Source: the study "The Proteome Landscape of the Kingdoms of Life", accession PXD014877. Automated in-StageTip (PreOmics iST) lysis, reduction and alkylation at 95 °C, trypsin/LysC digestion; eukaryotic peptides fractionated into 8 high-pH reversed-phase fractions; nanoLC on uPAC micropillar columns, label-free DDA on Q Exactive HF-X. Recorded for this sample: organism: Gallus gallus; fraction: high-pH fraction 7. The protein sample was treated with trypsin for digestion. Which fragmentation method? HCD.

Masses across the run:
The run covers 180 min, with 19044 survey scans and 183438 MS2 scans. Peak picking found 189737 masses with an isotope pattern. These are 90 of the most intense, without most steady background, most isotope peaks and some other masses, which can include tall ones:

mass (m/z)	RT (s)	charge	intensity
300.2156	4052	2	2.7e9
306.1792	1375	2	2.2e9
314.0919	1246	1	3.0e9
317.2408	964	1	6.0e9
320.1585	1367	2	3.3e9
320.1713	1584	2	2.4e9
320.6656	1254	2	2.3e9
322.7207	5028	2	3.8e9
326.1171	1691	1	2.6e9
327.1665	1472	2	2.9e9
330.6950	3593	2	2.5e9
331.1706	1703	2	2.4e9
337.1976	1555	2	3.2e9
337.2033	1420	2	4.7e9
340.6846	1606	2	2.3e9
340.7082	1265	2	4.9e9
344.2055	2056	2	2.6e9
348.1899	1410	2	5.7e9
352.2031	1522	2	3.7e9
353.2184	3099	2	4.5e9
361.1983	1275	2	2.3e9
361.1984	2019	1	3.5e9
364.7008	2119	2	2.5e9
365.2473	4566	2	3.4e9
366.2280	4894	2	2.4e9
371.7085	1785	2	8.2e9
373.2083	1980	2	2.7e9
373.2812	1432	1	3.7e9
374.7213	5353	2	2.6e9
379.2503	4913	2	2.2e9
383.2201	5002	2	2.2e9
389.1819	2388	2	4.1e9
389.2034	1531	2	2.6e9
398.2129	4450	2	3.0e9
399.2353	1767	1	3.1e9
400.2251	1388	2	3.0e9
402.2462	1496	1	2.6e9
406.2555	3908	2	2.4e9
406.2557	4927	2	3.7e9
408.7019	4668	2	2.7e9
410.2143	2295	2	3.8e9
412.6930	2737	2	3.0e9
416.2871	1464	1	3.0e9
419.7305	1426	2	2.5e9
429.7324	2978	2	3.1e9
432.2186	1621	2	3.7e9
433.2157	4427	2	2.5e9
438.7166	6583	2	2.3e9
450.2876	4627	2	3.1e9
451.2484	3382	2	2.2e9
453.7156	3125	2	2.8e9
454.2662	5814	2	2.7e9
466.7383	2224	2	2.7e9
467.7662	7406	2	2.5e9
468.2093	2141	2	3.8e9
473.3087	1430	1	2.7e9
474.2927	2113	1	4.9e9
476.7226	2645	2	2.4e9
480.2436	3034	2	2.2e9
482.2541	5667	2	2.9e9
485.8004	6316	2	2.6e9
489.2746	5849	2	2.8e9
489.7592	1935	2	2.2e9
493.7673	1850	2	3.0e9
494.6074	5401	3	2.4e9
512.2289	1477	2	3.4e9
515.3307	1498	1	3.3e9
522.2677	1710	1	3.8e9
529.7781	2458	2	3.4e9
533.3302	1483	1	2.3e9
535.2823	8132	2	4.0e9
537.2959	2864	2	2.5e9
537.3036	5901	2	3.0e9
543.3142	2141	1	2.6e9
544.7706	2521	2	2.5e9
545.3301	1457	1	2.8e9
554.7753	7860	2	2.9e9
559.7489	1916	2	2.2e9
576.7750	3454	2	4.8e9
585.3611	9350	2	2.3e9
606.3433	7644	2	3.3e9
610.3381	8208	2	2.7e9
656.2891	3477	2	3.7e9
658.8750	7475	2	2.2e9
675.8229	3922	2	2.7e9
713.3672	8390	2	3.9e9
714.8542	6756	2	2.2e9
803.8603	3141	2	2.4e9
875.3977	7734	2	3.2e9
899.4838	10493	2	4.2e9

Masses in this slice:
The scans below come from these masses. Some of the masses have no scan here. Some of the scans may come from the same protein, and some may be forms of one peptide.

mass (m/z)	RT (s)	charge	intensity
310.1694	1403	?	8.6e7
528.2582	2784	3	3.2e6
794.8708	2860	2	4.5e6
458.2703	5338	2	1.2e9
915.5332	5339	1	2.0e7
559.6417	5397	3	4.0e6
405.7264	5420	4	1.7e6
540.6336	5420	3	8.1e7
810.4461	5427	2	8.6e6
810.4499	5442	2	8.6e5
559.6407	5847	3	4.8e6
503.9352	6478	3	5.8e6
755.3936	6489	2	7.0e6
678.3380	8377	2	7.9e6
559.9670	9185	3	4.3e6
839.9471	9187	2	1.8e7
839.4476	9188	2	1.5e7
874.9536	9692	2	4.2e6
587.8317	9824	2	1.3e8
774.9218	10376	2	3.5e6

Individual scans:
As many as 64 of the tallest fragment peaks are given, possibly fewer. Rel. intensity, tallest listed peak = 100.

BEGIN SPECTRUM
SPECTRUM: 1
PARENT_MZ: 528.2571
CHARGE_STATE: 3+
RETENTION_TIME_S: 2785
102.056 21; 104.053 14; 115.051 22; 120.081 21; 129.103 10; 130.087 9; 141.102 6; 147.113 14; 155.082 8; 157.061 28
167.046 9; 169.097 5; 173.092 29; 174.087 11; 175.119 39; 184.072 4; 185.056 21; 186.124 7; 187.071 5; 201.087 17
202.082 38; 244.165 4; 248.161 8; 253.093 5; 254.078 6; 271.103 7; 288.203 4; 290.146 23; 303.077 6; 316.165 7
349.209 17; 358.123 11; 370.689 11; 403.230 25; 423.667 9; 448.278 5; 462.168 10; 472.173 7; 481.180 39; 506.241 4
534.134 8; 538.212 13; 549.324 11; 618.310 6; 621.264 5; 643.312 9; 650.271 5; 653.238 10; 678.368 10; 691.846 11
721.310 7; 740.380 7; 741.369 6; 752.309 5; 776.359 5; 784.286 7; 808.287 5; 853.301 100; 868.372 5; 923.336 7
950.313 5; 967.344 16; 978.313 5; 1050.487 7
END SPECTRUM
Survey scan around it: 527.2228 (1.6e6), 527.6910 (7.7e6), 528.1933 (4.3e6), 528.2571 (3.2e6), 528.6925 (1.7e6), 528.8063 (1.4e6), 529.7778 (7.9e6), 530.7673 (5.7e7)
Assigned peaks: y1 +K (147.113) | y2 +T (248.161) | y3 +T (349.209) | y4 +V (448.278) | y5 +T (549.324) | y6 +E (678.368) | y10 2+ (618.310) | y11 2+ +F (691.846) | b2 +AE (201.087) | b6 (776.359) | y1-H2O (129.103) | y1-NH3 (130.087) | a2 (173.092) | Imm-E (102.056) | Imm-F (120.081)
Best match: AEFK[+57.0215]NEEETVTTK
P(correct): 0.70

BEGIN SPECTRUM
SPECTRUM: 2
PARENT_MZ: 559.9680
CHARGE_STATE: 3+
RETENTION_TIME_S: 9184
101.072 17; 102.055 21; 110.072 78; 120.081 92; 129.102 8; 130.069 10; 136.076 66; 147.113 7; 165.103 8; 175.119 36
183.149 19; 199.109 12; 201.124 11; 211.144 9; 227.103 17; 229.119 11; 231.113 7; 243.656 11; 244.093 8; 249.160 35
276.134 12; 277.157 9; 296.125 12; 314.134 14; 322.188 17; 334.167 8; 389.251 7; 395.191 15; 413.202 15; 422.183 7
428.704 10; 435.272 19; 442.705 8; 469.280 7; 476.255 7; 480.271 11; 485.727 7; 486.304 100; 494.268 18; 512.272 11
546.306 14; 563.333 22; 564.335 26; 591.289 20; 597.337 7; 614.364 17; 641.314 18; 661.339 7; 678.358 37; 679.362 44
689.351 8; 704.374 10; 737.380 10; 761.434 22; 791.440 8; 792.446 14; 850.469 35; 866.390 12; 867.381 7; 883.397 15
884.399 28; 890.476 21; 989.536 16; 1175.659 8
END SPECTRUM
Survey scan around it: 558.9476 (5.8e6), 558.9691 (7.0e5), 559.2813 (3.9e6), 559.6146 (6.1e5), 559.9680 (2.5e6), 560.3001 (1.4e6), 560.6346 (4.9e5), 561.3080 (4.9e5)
Assigned peaks: y1 +R (175.119) | y3 +TL (389.251) | y4 +P (486.304) | y4 2+ (243.656) | y5 +Q (614.364) | y6 +F (761.434) | y7 +E (890.476) | y8 +V (989.536) | y10 +SV (1175.659) | b2 +YL (277.157) | b6 (689.351) | y4-NH3 (469.280) | y5-NH3 (597.337) | a2 (249.160) | internal PES-H2O (296.125) | internal PES (314.134) | internal PESV (413.202) | internal PESVV (512.272) | internal PESVVE (641.314) | Imm-Q (101.072) | Imm-E (102.055) | Imm-F (120.081) | Imm-Y (136.076)
Best match: YLPESVVEFQPTLR
P(correct): 0.99

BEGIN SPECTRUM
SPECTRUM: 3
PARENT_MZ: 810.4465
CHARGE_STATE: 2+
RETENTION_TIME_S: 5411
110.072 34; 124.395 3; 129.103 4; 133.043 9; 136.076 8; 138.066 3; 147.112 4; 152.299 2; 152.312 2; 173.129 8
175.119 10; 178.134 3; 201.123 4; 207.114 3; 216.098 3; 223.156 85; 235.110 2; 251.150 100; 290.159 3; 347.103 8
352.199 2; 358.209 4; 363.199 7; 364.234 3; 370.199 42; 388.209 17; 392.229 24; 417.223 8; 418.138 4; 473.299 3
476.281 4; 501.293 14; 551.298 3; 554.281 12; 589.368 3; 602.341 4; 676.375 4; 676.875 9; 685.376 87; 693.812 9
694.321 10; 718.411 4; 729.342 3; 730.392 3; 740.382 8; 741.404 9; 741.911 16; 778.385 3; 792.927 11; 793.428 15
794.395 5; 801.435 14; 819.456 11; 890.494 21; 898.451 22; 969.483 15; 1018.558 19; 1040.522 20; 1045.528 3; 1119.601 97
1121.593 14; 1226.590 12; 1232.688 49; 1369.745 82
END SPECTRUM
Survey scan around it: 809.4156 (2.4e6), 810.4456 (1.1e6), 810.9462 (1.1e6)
Assigned peaks: y1 +R (175.119) | y3 +TS (363.199) | y4 +I (476.281) | y5 +I (589.368) | y6 +E (718.411) | y7 +T (819.456) | y8 +A (890.494) | y9 +Q (1018.558) | y10 +T (1119.601) | y11 +I (1232.688) | y12 +H (1369.745) | y12 2+ (685.376) | y13 2+ +I (741.911) | b2 +HI (251.150) | b3 +H (388.209) | b4 +I (501.293) | b5 +T (602.341) | b6 +Q (730.392) | b7 +A (801.435) | y10-H2O 2+ (551.298) | y12-H2O 2+ (676.375) | b3-H2O (370.199) | a2 (223.156) | a4 (473.299) | internal HIT (352.199) | internal IHI (364.234) | Imm-H (110.072)
Best match: HIHITQATEIITSR
P(correct): 0.99

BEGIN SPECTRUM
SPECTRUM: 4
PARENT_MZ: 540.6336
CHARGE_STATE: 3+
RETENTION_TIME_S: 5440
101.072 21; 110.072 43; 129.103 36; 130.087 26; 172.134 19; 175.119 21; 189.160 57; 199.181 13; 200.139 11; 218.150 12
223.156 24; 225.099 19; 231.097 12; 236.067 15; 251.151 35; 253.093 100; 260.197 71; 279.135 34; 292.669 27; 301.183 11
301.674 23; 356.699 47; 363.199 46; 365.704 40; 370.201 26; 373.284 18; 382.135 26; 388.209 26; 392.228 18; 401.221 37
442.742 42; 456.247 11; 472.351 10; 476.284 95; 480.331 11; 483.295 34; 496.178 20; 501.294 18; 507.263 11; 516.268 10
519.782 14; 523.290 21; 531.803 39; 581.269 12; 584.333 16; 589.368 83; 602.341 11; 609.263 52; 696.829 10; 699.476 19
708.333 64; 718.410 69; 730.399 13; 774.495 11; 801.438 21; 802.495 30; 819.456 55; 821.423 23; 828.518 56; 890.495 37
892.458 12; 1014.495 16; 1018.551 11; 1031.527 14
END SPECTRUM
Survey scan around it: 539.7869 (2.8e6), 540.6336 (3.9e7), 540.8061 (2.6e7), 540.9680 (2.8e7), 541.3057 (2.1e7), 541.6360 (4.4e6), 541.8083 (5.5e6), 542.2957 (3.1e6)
The same neutral mass as scan 3, in a different charge state and at about the same time. The peaks in common include that scan's y1, y3, y4, y5, y6, y7, y8 and y9.
Assigned peaks: y1 +R (175.119) | y3 +TS (363.199) | y4 +I (476.284) | y5 +I (589.368) | y6 +E (718.410) | y7 +T (819.456) | y8 +A (890.495) | y9 +Q (1018.551) | b2 +HI (251.151) | b3 +H (388.209) | b4 +I (501.294) | b5 +T (602.341) | b5 2+ (301.674) | b6 +Q (730.399) | b6 2+ (365.704) | b7 +A (801.438) | b7 2+ (401.221) | b9 +TE (1031.527) | b9 2+ (516.268) | b3-H2O (370.201) | b5-H2O (584.333) | b5-H2O 2+ (292.669) | b6-H2O 2+ (356.699) | b8-H2O 2+ (442.742) | b9-NH3 (1014.495) | b9-H2O 2+ (507.263) | a2 (223.156) | internal TE (231.097) | Imm-Q (101.072) | Imm-H (110.072)
Best match: HIHITQATEIITSR
P(correct): 0.99

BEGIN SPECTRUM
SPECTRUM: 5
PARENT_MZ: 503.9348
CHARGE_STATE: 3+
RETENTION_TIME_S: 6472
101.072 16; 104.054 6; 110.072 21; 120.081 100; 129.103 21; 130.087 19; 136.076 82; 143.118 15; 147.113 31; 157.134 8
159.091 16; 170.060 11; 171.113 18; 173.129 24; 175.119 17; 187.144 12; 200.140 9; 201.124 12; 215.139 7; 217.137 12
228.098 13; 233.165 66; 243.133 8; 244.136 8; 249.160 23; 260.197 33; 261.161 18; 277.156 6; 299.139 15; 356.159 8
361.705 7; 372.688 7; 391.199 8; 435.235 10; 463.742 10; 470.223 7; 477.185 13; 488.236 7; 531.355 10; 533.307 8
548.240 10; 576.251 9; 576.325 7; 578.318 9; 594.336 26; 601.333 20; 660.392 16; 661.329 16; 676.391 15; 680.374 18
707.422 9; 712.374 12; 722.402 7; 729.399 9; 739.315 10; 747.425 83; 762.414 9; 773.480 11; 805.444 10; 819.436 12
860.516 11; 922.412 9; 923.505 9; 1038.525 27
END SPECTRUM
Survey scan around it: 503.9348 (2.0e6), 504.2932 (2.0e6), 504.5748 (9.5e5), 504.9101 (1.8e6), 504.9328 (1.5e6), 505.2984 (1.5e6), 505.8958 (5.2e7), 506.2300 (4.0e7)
Assigned peaks: y1 +R (175.119) | y4 +SK[+57.0215]F (594.336) | y5 +I (707.422) | y7 +DT (923.505) | y8 +D (1038.525) | b2 +IG (171.113) | y4-H2O (576.325) | a2 (143.118) | internal ISK[+57.0215]F (533.307) | Imm-F (120.081)
Best match: IGSTIDDTISK[+57.0215]FR
P(correct): 0.70

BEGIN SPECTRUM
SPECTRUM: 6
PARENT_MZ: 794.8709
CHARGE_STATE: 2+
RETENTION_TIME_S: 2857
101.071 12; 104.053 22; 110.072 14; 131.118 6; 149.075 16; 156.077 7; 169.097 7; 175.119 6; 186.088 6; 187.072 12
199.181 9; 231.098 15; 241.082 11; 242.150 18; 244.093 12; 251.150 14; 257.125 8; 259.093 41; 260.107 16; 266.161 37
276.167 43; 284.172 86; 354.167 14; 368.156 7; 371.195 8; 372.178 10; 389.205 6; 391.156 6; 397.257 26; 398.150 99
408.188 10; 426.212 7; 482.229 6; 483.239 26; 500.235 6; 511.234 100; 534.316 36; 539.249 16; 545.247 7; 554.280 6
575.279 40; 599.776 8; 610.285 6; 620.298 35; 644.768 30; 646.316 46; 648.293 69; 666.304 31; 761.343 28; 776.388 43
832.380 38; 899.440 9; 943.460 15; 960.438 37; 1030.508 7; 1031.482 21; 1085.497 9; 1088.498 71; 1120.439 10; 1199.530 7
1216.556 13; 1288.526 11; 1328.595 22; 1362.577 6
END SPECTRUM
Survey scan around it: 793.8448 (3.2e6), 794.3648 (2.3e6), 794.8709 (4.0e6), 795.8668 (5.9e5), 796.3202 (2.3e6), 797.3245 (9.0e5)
Assigned peaks: y1 +R (175.119) | y2 +T (276.167) | y5 +PSD (575.279) | y6 +A (646.316) | y7 +D (761.343) | y8 +A (832.380) | y9 +Q (960.438) | y10 +A (1031.482) | y11 +G (1088.498) | y12 +Q (1216.556) | b2 +EE (259.093) | b3 +L (372.178) | b4 +Q (500.235) | y12-NH3 (1199.530) | y12-H2O 2+ (599.776) | b2-H2O (241.082) | b3-H2O (354.167) | b4-H2O (482.229) | b5-H2O (539.249) | b6-H2O (610.285) | a2 (231.098) | internal QGA (257.125) | internal ELQ (371.195) | Imm-Q (101.071)
Best match: EELQGAQADAPSDTR picked at isotope +1
P(correct): 0.99

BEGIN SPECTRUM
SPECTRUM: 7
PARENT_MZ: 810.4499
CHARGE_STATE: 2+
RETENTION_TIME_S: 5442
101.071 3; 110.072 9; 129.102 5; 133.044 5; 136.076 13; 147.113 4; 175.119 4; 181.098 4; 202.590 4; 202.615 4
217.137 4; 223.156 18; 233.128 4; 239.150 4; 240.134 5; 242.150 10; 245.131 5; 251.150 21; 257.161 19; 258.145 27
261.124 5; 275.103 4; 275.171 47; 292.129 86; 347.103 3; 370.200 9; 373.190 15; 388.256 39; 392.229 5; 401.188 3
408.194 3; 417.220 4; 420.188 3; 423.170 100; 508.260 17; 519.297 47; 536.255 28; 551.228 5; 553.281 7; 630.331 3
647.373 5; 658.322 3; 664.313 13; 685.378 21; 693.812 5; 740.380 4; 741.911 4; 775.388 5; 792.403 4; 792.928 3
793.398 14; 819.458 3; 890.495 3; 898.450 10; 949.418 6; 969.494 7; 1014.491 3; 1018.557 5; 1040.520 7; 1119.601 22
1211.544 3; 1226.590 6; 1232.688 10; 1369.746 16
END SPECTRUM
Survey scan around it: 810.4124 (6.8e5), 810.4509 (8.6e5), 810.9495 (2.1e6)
Same neutral mass as scan 4, in a different charge state and at about the same time. Shared peaks include scan 4's b2, y1, y7, y8 and y9.
Assigned peaks: y1 +R (175.119) | y7 (819.458) | y8 +A (890.495) | y9 +Q (1018.557) | y10 +T (1119.601) | y11 +I (1232.688) | y12 +H (1369.746) | y12 2+ (685.378) | y13 2+ +I (741.911) | b2 +HI (251.150) | b3-H2O (370.200) | a2 (223.156) | Imm-Q (101.071) | Imm-H (110.072)
Best match: HIHITQATEIITSR
P(correct): 0.99

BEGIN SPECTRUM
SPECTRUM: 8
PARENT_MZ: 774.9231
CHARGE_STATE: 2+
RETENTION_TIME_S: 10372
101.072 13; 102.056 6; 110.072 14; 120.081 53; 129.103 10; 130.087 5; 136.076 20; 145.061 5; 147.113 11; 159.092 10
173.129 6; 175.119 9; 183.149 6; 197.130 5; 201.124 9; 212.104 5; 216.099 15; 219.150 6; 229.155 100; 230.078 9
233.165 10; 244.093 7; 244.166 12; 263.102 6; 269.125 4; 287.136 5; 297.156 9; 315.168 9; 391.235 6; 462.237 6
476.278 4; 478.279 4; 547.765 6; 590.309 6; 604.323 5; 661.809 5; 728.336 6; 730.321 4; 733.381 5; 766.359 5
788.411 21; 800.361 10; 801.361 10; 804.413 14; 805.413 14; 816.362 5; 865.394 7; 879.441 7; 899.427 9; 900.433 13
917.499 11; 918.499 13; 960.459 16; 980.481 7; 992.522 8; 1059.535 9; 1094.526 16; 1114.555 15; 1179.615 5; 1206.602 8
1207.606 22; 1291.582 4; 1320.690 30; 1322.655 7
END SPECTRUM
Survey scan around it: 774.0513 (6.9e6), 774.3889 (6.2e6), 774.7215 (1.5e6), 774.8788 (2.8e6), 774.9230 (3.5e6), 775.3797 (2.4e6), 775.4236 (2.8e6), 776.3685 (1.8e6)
Assigned peaks: y2 +PL (229.155) | b2 +SG (145.061) | b3 +A (216.099) | b10 (980.481) | b11 +N (1094.526) | b11 2+ (547.765) | b12 +I (1207.606) | b13 +L (1320.690) | a12 (1179.615) | internal LHNI (478.279) | Imm-Q (101.072) | Imm-E (102.056) | Imm-H (110.072)
Best match: SGALGSQELHNILPL
P(correct): 0.80

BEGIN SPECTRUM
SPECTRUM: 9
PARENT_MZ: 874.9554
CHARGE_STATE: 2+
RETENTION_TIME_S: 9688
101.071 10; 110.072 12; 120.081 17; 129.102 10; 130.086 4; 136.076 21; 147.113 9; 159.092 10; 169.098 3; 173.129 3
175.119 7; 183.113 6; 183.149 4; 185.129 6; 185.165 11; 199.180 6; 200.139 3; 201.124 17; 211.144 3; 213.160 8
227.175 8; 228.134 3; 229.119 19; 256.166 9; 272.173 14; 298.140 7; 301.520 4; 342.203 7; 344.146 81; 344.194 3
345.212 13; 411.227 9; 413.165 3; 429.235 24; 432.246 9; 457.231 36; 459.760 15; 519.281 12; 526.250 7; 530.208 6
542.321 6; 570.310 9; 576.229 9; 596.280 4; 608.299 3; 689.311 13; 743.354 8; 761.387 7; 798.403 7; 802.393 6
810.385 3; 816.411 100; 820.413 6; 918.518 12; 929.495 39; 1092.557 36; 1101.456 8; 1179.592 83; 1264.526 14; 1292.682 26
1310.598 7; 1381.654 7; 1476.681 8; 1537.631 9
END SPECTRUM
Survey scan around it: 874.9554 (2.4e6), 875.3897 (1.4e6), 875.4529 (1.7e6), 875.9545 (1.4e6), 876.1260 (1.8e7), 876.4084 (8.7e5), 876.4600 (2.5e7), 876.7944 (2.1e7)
Assigned peaks: y1 +K (147.113) | y3 +PT (345.212) | y4 +S (432.246) | y5 +S (519.281) | y8 +PAE (816.411) | y9 +L (929.495) | y10 +Y (1092.557) | y11 +S (1179.592) | y12 +L (1292.682) | b2 +LD (229.119) | b3 +D (344.146) | b4 +L (457.231) | b5 +L (570.310) | b7 +SY (820.413) | y1-H2O (129.102) | y1-NH3 (130.086) | y8-H2O (798.403) | b7-H2O (802.393) | a2 (201.124) | a4 (429.235) | a5 (542.321) | internal PA (169.098) | internal LP-CO (183.149) | internal LL-CO (199.180) | internal LP (211.144) | internal LL (227.175) | internal PAE (298.140) | internal DLL (342.203) | internal LPAE (411.227) | Imm-Y (136.076)
Best match: LDDLLSYLPAESSPTK
P(correct): 0.99

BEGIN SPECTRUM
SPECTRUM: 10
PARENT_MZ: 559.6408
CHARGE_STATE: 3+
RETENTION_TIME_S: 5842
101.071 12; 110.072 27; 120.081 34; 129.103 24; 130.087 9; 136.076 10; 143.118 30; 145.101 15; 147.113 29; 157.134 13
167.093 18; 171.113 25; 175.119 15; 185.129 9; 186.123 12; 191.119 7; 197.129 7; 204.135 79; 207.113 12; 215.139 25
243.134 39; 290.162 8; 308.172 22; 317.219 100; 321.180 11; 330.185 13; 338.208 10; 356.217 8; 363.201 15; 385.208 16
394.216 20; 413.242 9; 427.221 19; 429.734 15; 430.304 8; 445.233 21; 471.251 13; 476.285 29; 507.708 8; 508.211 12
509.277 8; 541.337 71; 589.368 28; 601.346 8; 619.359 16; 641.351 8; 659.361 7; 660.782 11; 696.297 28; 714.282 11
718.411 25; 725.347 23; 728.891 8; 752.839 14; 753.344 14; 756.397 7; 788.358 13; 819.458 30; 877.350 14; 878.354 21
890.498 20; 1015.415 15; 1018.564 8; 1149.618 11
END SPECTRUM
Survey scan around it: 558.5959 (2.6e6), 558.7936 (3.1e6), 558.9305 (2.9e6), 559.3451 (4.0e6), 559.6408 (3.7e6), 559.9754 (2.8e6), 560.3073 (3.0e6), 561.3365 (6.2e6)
Assigned peaks: y1 +R (175.119) | y3 +TS (363.201) | y4 +I (476.285) | y5 +I (589.368) | y6 +E (718.411) | y7 +T (819.458) | y8 +A (890.498) | y9 +Q (1018.564) | b2 +H[+57.0215]I (308.172) | b3 +H (445.233) | b5 +IT (659.361) | b5 2+ (330.185) | b6 2+ +Q (394.216) | b7 2+ +A (429.734) | b2-H2O (290.162) | b3-H2O (427.221) | b5-H2O (641.351) | b5-H2O 2+ (321.180) | b6-H2O 2+ (385.208) | b8-H2O 2+ (471.251) | a1 (167.093) | internal EII-H2O (338.208) | internal EII (356.217) | Imm-Q (101.071) | Imm-H (110.072)
Best match: H[+57.0215]IHITQATEIITSR
P(correct): 0.50
Alternative assignments: [+57.0215]-HIHITQATEIITSR (0.25)
The peaks do not settle the modification site.

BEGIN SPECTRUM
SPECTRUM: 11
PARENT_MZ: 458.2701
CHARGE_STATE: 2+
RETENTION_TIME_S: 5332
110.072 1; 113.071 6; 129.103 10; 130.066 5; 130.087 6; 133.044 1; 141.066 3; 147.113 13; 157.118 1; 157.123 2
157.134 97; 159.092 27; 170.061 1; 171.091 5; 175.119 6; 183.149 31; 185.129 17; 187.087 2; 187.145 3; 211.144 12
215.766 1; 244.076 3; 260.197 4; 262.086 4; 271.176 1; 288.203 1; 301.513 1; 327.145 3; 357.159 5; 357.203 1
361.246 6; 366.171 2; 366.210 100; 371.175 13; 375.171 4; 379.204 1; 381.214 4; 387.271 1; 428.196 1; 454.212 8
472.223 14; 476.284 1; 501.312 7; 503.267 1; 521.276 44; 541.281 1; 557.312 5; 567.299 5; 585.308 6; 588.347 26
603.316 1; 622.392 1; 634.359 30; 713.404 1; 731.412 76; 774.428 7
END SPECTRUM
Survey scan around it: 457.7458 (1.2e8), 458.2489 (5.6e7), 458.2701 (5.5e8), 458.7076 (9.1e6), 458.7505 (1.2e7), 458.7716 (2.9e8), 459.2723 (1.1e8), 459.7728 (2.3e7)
Assigned peaks: y1 +K (147.113) | y2 +L (260.197) | y3 +T (361.246) | y4 +C[+57.0215] (521.276) | y5 +I (634.359) | y6 +P (731.412) | y6 2+ (366.210) | b2 +AI (185.129) | y1-H2O (129.103) | y1-NH3 (130.087) | y4-H2O (503.267) | y6-H2O (713.404) | y6-H2O 2+ (357.203) | a2 (157.134) | internal IP-CO (183.149) | internal IP (211.144) | internal C[+57.0215]T-H2O (244.076) | internal C[+57.0215]T (262.086) | internal IC[+57.0215]T-H2O (357.159) | internal PIC[+57.0215] (371.175) | internal IC[+57.0215]T (375.171) | internal PIC[+57.0215]T (472.223) | internal PIC[+57.0215]TL (585.308) | Imm-C(cam) (133.044)
Best match: AIPIC[+57.0215]TLK
P(correct): 0.95

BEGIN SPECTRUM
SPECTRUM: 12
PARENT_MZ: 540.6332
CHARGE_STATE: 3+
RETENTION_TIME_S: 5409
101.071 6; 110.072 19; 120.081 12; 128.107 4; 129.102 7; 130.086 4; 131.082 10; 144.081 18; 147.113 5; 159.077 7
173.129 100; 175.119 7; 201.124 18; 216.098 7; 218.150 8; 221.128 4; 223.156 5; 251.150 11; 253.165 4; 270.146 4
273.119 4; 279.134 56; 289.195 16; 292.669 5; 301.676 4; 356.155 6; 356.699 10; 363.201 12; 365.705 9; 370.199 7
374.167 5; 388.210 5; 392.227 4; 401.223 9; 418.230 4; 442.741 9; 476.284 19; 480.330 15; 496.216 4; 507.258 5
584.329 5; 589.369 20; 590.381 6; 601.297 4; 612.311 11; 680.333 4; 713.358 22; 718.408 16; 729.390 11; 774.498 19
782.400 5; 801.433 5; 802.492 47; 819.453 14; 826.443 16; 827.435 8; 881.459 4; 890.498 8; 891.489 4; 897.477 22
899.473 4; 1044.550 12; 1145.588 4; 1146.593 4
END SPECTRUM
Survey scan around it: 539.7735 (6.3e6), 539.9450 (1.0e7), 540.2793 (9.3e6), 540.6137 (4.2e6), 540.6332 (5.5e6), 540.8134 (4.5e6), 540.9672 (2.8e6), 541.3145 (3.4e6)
The same neutral mass as scan 3, at another charge and at about the same time. Recurring here: that scan's b7, y1, y3, y4, y5, y6, y7 and y8.
Assigned peaks: y1 +R (175.119) | y3 +TS (363.201) | y4 +I (476.284) | y5 +I (589.369) | y6 +E (718.408) | y7 +T (819.453) | y8 +A (890.498) | b2 +HI (251.150) | b3 +H (388.210) | b5 2+ +IT (301.676) | b6 2+ +Q (365.705) | b7 +A (801.433) | b7 2+ (401.223) | b3-H2O (370.199) | b5-H2O (584.329) | b5-H2O 2+ (292.669) | b6-H2O 2+ (356.699) | b8-H2O 2+ (442.741) | b9-H2O 2+ (507.258) | a2 (223.156) | Imm-Q (101.071) | Imm-H (110.072)
Best match: HIHITQATEIITSR
P(correct): 0.99

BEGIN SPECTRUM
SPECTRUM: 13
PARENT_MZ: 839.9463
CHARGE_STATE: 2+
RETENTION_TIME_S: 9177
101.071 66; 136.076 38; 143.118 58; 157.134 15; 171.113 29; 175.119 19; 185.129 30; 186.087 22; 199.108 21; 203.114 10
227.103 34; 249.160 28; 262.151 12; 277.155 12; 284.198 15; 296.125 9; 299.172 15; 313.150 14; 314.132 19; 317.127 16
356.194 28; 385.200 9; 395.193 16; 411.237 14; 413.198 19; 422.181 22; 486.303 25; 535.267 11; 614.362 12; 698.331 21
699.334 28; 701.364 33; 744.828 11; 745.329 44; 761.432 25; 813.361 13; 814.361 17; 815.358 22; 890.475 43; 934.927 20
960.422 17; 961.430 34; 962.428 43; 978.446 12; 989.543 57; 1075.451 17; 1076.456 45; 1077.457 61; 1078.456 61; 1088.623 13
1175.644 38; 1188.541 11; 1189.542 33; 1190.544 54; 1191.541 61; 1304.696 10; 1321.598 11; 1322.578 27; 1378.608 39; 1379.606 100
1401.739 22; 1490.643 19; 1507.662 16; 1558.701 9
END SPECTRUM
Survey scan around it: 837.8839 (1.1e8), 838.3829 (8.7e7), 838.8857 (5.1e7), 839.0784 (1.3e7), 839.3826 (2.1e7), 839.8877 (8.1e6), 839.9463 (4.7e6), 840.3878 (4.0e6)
Assigned peaks: y1 +R (175.119) | y4 +PTL (486.303) | y5 +Q (614.362) | y6 +F (761.432) | y7 +E (890.475) | y8 +V (989.543) | y10 +SV (1175.644) | y11 +E (1304.696) | y12 +P (1401.739) | b2 +YL (277.155) | b3-H2O (356.194) | a2 (249.160) | Imm-Q (101.071) | Imm-Y (136.076)
Best match: YLPESVVEFQPTLR picked at isotope +1
P(correct): 0.99

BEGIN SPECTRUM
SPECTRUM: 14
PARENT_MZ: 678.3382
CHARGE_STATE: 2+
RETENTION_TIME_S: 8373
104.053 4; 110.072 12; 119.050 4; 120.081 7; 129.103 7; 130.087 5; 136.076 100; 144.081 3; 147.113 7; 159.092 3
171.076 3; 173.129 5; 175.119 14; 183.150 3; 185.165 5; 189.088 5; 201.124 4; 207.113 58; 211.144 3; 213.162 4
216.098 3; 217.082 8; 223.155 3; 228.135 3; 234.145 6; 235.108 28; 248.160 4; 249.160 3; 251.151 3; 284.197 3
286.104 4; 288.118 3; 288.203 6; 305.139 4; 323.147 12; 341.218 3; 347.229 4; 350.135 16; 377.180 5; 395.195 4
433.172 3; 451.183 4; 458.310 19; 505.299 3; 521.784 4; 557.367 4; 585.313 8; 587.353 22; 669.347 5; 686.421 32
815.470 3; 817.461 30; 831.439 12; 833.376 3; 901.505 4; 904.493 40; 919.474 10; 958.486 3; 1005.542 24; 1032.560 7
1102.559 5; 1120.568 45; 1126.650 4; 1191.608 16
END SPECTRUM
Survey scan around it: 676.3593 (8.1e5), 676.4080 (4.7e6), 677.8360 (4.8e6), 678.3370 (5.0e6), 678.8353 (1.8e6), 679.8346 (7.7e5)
Assigned peaks: y1 +R (175.119) | y2 +L (288.203) | y4 +GL (458.310) | y5 +E (587.353) | y6 +V (686.421) | y7 +M (817.461) | y8 +S (904.493) | y9 +T (1005.542) | y10 +D (1120.568) | y11 +A (1191.608) | b2 +YA (235.108) | b3 +D (350.135) | b4 +T (451.183) | y10-H2O (1102.559) | b4-H2O (433.172) | a2 (207.113) | internal TS-H2O (171.076) | internal TS (189.088) | internal DT (217.082) | internal GLL (284.197) | internal ADT (288.118) | Imm-M (104.053) | Imm-Y (136.076)
Best match: YADTSMVEGLLR picked at isotope +1
P(correct): 0.99

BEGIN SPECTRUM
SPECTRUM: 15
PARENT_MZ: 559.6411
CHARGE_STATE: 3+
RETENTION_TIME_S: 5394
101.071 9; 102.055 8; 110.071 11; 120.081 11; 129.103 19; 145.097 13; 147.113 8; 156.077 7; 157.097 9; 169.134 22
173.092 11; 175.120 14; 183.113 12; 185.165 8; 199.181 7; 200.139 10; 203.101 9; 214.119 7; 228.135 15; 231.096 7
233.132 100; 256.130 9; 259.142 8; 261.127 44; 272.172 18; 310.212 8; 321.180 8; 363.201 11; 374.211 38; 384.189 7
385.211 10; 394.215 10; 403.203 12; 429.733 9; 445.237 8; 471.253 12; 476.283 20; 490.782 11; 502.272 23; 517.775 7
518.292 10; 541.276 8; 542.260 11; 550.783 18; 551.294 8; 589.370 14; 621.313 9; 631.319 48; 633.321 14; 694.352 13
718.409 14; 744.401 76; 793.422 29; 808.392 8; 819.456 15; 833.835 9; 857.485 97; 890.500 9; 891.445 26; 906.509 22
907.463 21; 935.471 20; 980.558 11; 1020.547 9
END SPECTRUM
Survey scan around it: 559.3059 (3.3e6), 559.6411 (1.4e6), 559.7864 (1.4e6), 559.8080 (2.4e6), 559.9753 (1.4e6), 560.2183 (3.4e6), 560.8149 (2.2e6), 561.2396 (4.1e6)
Assigned peaks: y1 +R (175.120) | y3 +TS (363.201) | y4 +I (476.283) | y5 +I (589.370) | y6 +E (718.409) | y7 +T (819.456) | y8 +A (890.500) | b3 +HIH[+57.0215] (445.237) | b6 2+ +ITQ (394.215) | b7 2+ +A (429.733) | y10-H2O 2+ (551.294) | b5-H2O 2+ (321.180) | b6-H2O 2+ (385.211) | b8-H2O 2+ (471.253) | Imm-Q (101.071) | Imm-E (102.055) | Imm-H (110.071)
Best match: HIH[+57.0215]ITQATEIITSR
P(correct): 0.40
Alternative assignments: H[+57.0215]IHITQATEIITSR (0.30)
The peaks do not settle the modification site.

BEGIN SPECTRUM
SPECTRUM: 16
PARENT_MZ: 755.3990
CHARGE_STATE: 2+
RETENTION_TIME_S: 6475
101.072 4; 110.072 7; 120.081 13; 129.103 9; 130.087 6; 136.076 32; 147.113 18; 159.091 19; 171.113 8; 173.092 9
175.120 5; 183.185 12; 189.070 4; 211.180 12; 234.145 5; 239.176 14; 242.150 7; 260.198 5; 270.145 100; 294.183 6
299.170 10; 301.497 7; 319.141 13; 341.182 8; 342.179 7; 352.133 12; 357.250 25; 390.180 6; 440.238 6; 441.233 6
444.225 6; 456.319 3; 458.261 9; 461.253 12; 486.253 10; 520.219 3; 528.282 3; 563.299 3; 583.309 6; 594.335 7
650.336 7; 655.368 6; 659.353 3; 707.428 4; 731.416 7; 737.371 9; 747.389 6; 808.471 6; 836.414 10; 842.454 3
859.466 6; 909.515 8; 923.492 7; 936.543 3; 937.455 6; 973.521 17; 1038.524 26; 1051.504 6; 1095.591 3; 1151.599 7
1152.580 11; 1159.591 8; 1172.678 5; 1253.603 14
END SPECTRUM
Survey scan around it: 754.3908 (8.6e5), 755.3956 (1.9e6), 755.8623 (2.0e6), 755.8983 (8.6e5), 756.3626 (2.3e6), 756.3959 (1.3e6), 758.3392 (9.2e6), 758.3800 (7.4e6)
Assigned peaks: y1 +R (175.120) | y4 +SK[+57.0215]F (594.335) | y5 +I (707.428) | y6 +T (808.471) | y7 +D (923.492) | y8 +D (1038.524) | y9 +I (1151.599) | b2 +IG (171.113) | b4-H2O (341.182) | Imm-F (120.081)
Best match: IGSTIDDTISK[+57.0215]FR
P(correct): 0.40

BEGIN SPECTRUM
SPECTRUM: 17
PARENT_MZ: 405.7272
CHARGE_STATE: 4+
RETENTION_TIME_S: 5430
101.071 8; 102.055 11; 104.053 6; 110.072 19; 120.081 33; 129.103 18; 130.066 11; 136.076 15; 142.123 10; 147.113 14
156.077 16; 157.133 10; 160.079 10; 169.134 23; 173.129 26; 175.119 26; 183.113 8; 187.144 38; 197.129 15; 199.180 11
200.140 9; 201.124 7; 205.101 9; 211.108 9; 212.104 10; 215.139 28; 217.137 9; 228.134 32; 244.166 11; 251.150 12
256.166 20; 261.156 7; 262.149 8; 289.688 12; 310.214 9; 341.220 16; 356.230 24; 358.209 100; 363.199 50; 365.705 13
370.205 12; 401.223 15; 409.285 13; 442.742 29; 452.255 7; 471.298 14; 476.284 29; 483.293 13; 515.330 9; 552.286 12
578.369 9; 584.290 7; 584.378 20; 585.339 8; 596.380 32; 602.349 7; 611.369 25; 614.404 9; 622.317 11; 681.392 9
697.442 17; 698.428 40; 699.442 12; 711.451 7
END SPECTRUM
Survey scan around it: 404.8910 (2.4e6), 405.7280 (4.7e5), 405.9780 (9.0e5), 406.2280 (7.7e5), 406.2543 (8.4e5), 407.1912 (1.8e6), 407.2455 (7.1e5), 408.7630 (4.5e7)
Same neutral mass as scan 4, at another charge and at about the same time. The peaks in common include that scan's b2, b6 2+, b7 2+, y1, y3 and y4.
Assigned peaks: y1 +R (175.119) | y2 +S (262.149) | y3 +T (363.199) | y4 +I (476.284) | b2 +HI (251.150) | b6 2+ (365.705) | b7 2+ +A (401.223) | b8-H2O 2+ (442.742) | Imm-Q (101.071) | Imm-E (102.055) | Imm-H (110.072)
Best match: HIHITQATEIITSR
P(correct): 0.99

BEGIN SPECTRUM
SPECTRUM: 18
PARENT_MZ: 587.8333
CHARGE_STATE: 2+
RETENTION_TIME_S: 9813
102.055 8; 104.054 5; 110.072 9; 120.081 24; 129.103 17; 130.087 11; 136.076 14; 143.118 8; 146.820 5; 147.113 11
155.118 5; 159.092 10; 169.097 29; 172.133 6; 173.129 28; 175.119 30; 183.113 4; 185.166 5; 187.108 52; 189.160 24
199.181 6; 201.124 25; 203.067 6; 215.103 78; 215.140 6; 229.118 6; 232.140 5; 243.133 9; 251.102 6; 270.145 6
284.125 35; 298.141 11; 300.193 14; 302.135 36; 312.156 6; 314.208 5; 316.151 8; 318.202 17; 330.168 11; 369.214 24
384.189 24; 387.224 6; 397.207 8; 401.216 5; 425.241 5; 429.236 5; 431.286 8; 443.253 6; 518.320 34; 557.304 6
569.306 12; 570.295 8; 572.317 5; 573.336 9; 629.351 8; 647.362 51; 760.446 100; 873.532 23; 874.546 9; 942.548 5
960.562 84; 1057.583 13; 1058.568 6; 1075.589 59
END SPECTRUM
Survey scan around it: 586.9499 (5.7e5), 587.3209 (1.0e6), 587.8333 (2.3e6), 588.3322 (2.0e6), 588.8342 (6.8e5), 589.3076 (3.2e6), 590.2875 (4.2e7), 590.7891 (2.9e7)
Assigned peaks: no ion series assigned
Best match: unassigned

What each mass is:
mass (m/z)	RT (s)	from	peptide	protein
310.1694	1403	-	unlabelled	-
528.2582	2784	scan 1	AEFK[+57.0215]NEEETVTTK (uncertain)	CLINT1, if the peptide is right
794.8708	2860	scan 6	EELQGAQADAPSDTR picked at isotope +1	COG1
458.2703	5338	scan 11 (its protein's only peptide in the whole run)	AIPIC[+57.0215]TLK	uba7 (rests on one peptide)
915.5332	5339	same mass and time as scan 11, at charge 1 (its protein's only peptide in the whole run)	AIPIC[+57.0215]TLK	uba7 (rests on one peptide)
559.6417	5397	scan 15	HIH[+57.0215]ITQATEIITSR (only a guess)	CLINT1, if the peptide is right
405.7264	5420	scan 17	HIHITQATEIITSR	CLINT1
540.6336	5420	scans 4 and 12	HIHITQATEIITSR	CLINT1
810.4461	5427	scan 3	HIHITQATEIITSR	CLINT1
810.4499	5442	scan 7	HIHITQATEIITSR	CLINT1
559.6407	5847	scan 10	H[+57.0215]IHITQATEIITSR (only a guess)	CLINT1, if the peptide is right
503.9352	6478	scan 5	IGSTIDDTISK[+57.0215]FR (uncertain)	CLINT1, if the peptide is right
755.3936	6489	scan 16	IGSTIDDTISK[+57.0215]FR (only a guess)	CLINT1, if the peptide is right
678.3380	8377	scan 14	YADTSMVEGLLR picked at isotope +1	COG1
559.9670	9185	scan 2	YLPESVVEFQPTLR	COG1
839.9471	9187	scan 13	YLPESVVEFQPTLR picked at isotope +1	COG1
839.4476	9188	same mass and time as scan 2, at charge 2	YLPESVVEFQPTLR	COG1
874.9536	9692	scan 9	LDDLLSYLPAESSPTK	COG1
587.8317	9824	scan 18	unlabelled	-
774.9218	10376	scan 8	SGALGSQELHNILPL (uncertain)	COG1, if the peptide is right

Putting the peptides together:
- Scans 2, 6, 9, 13 and 14: 4 peptides of Conserved oligomeric Golgi complex subunit 1 (COG1, A0A8V1ANV8). These scans cover residues 306-319, 512-527, 542-553 and 569-583 of its 957 residues. Scan 8 may belong here too.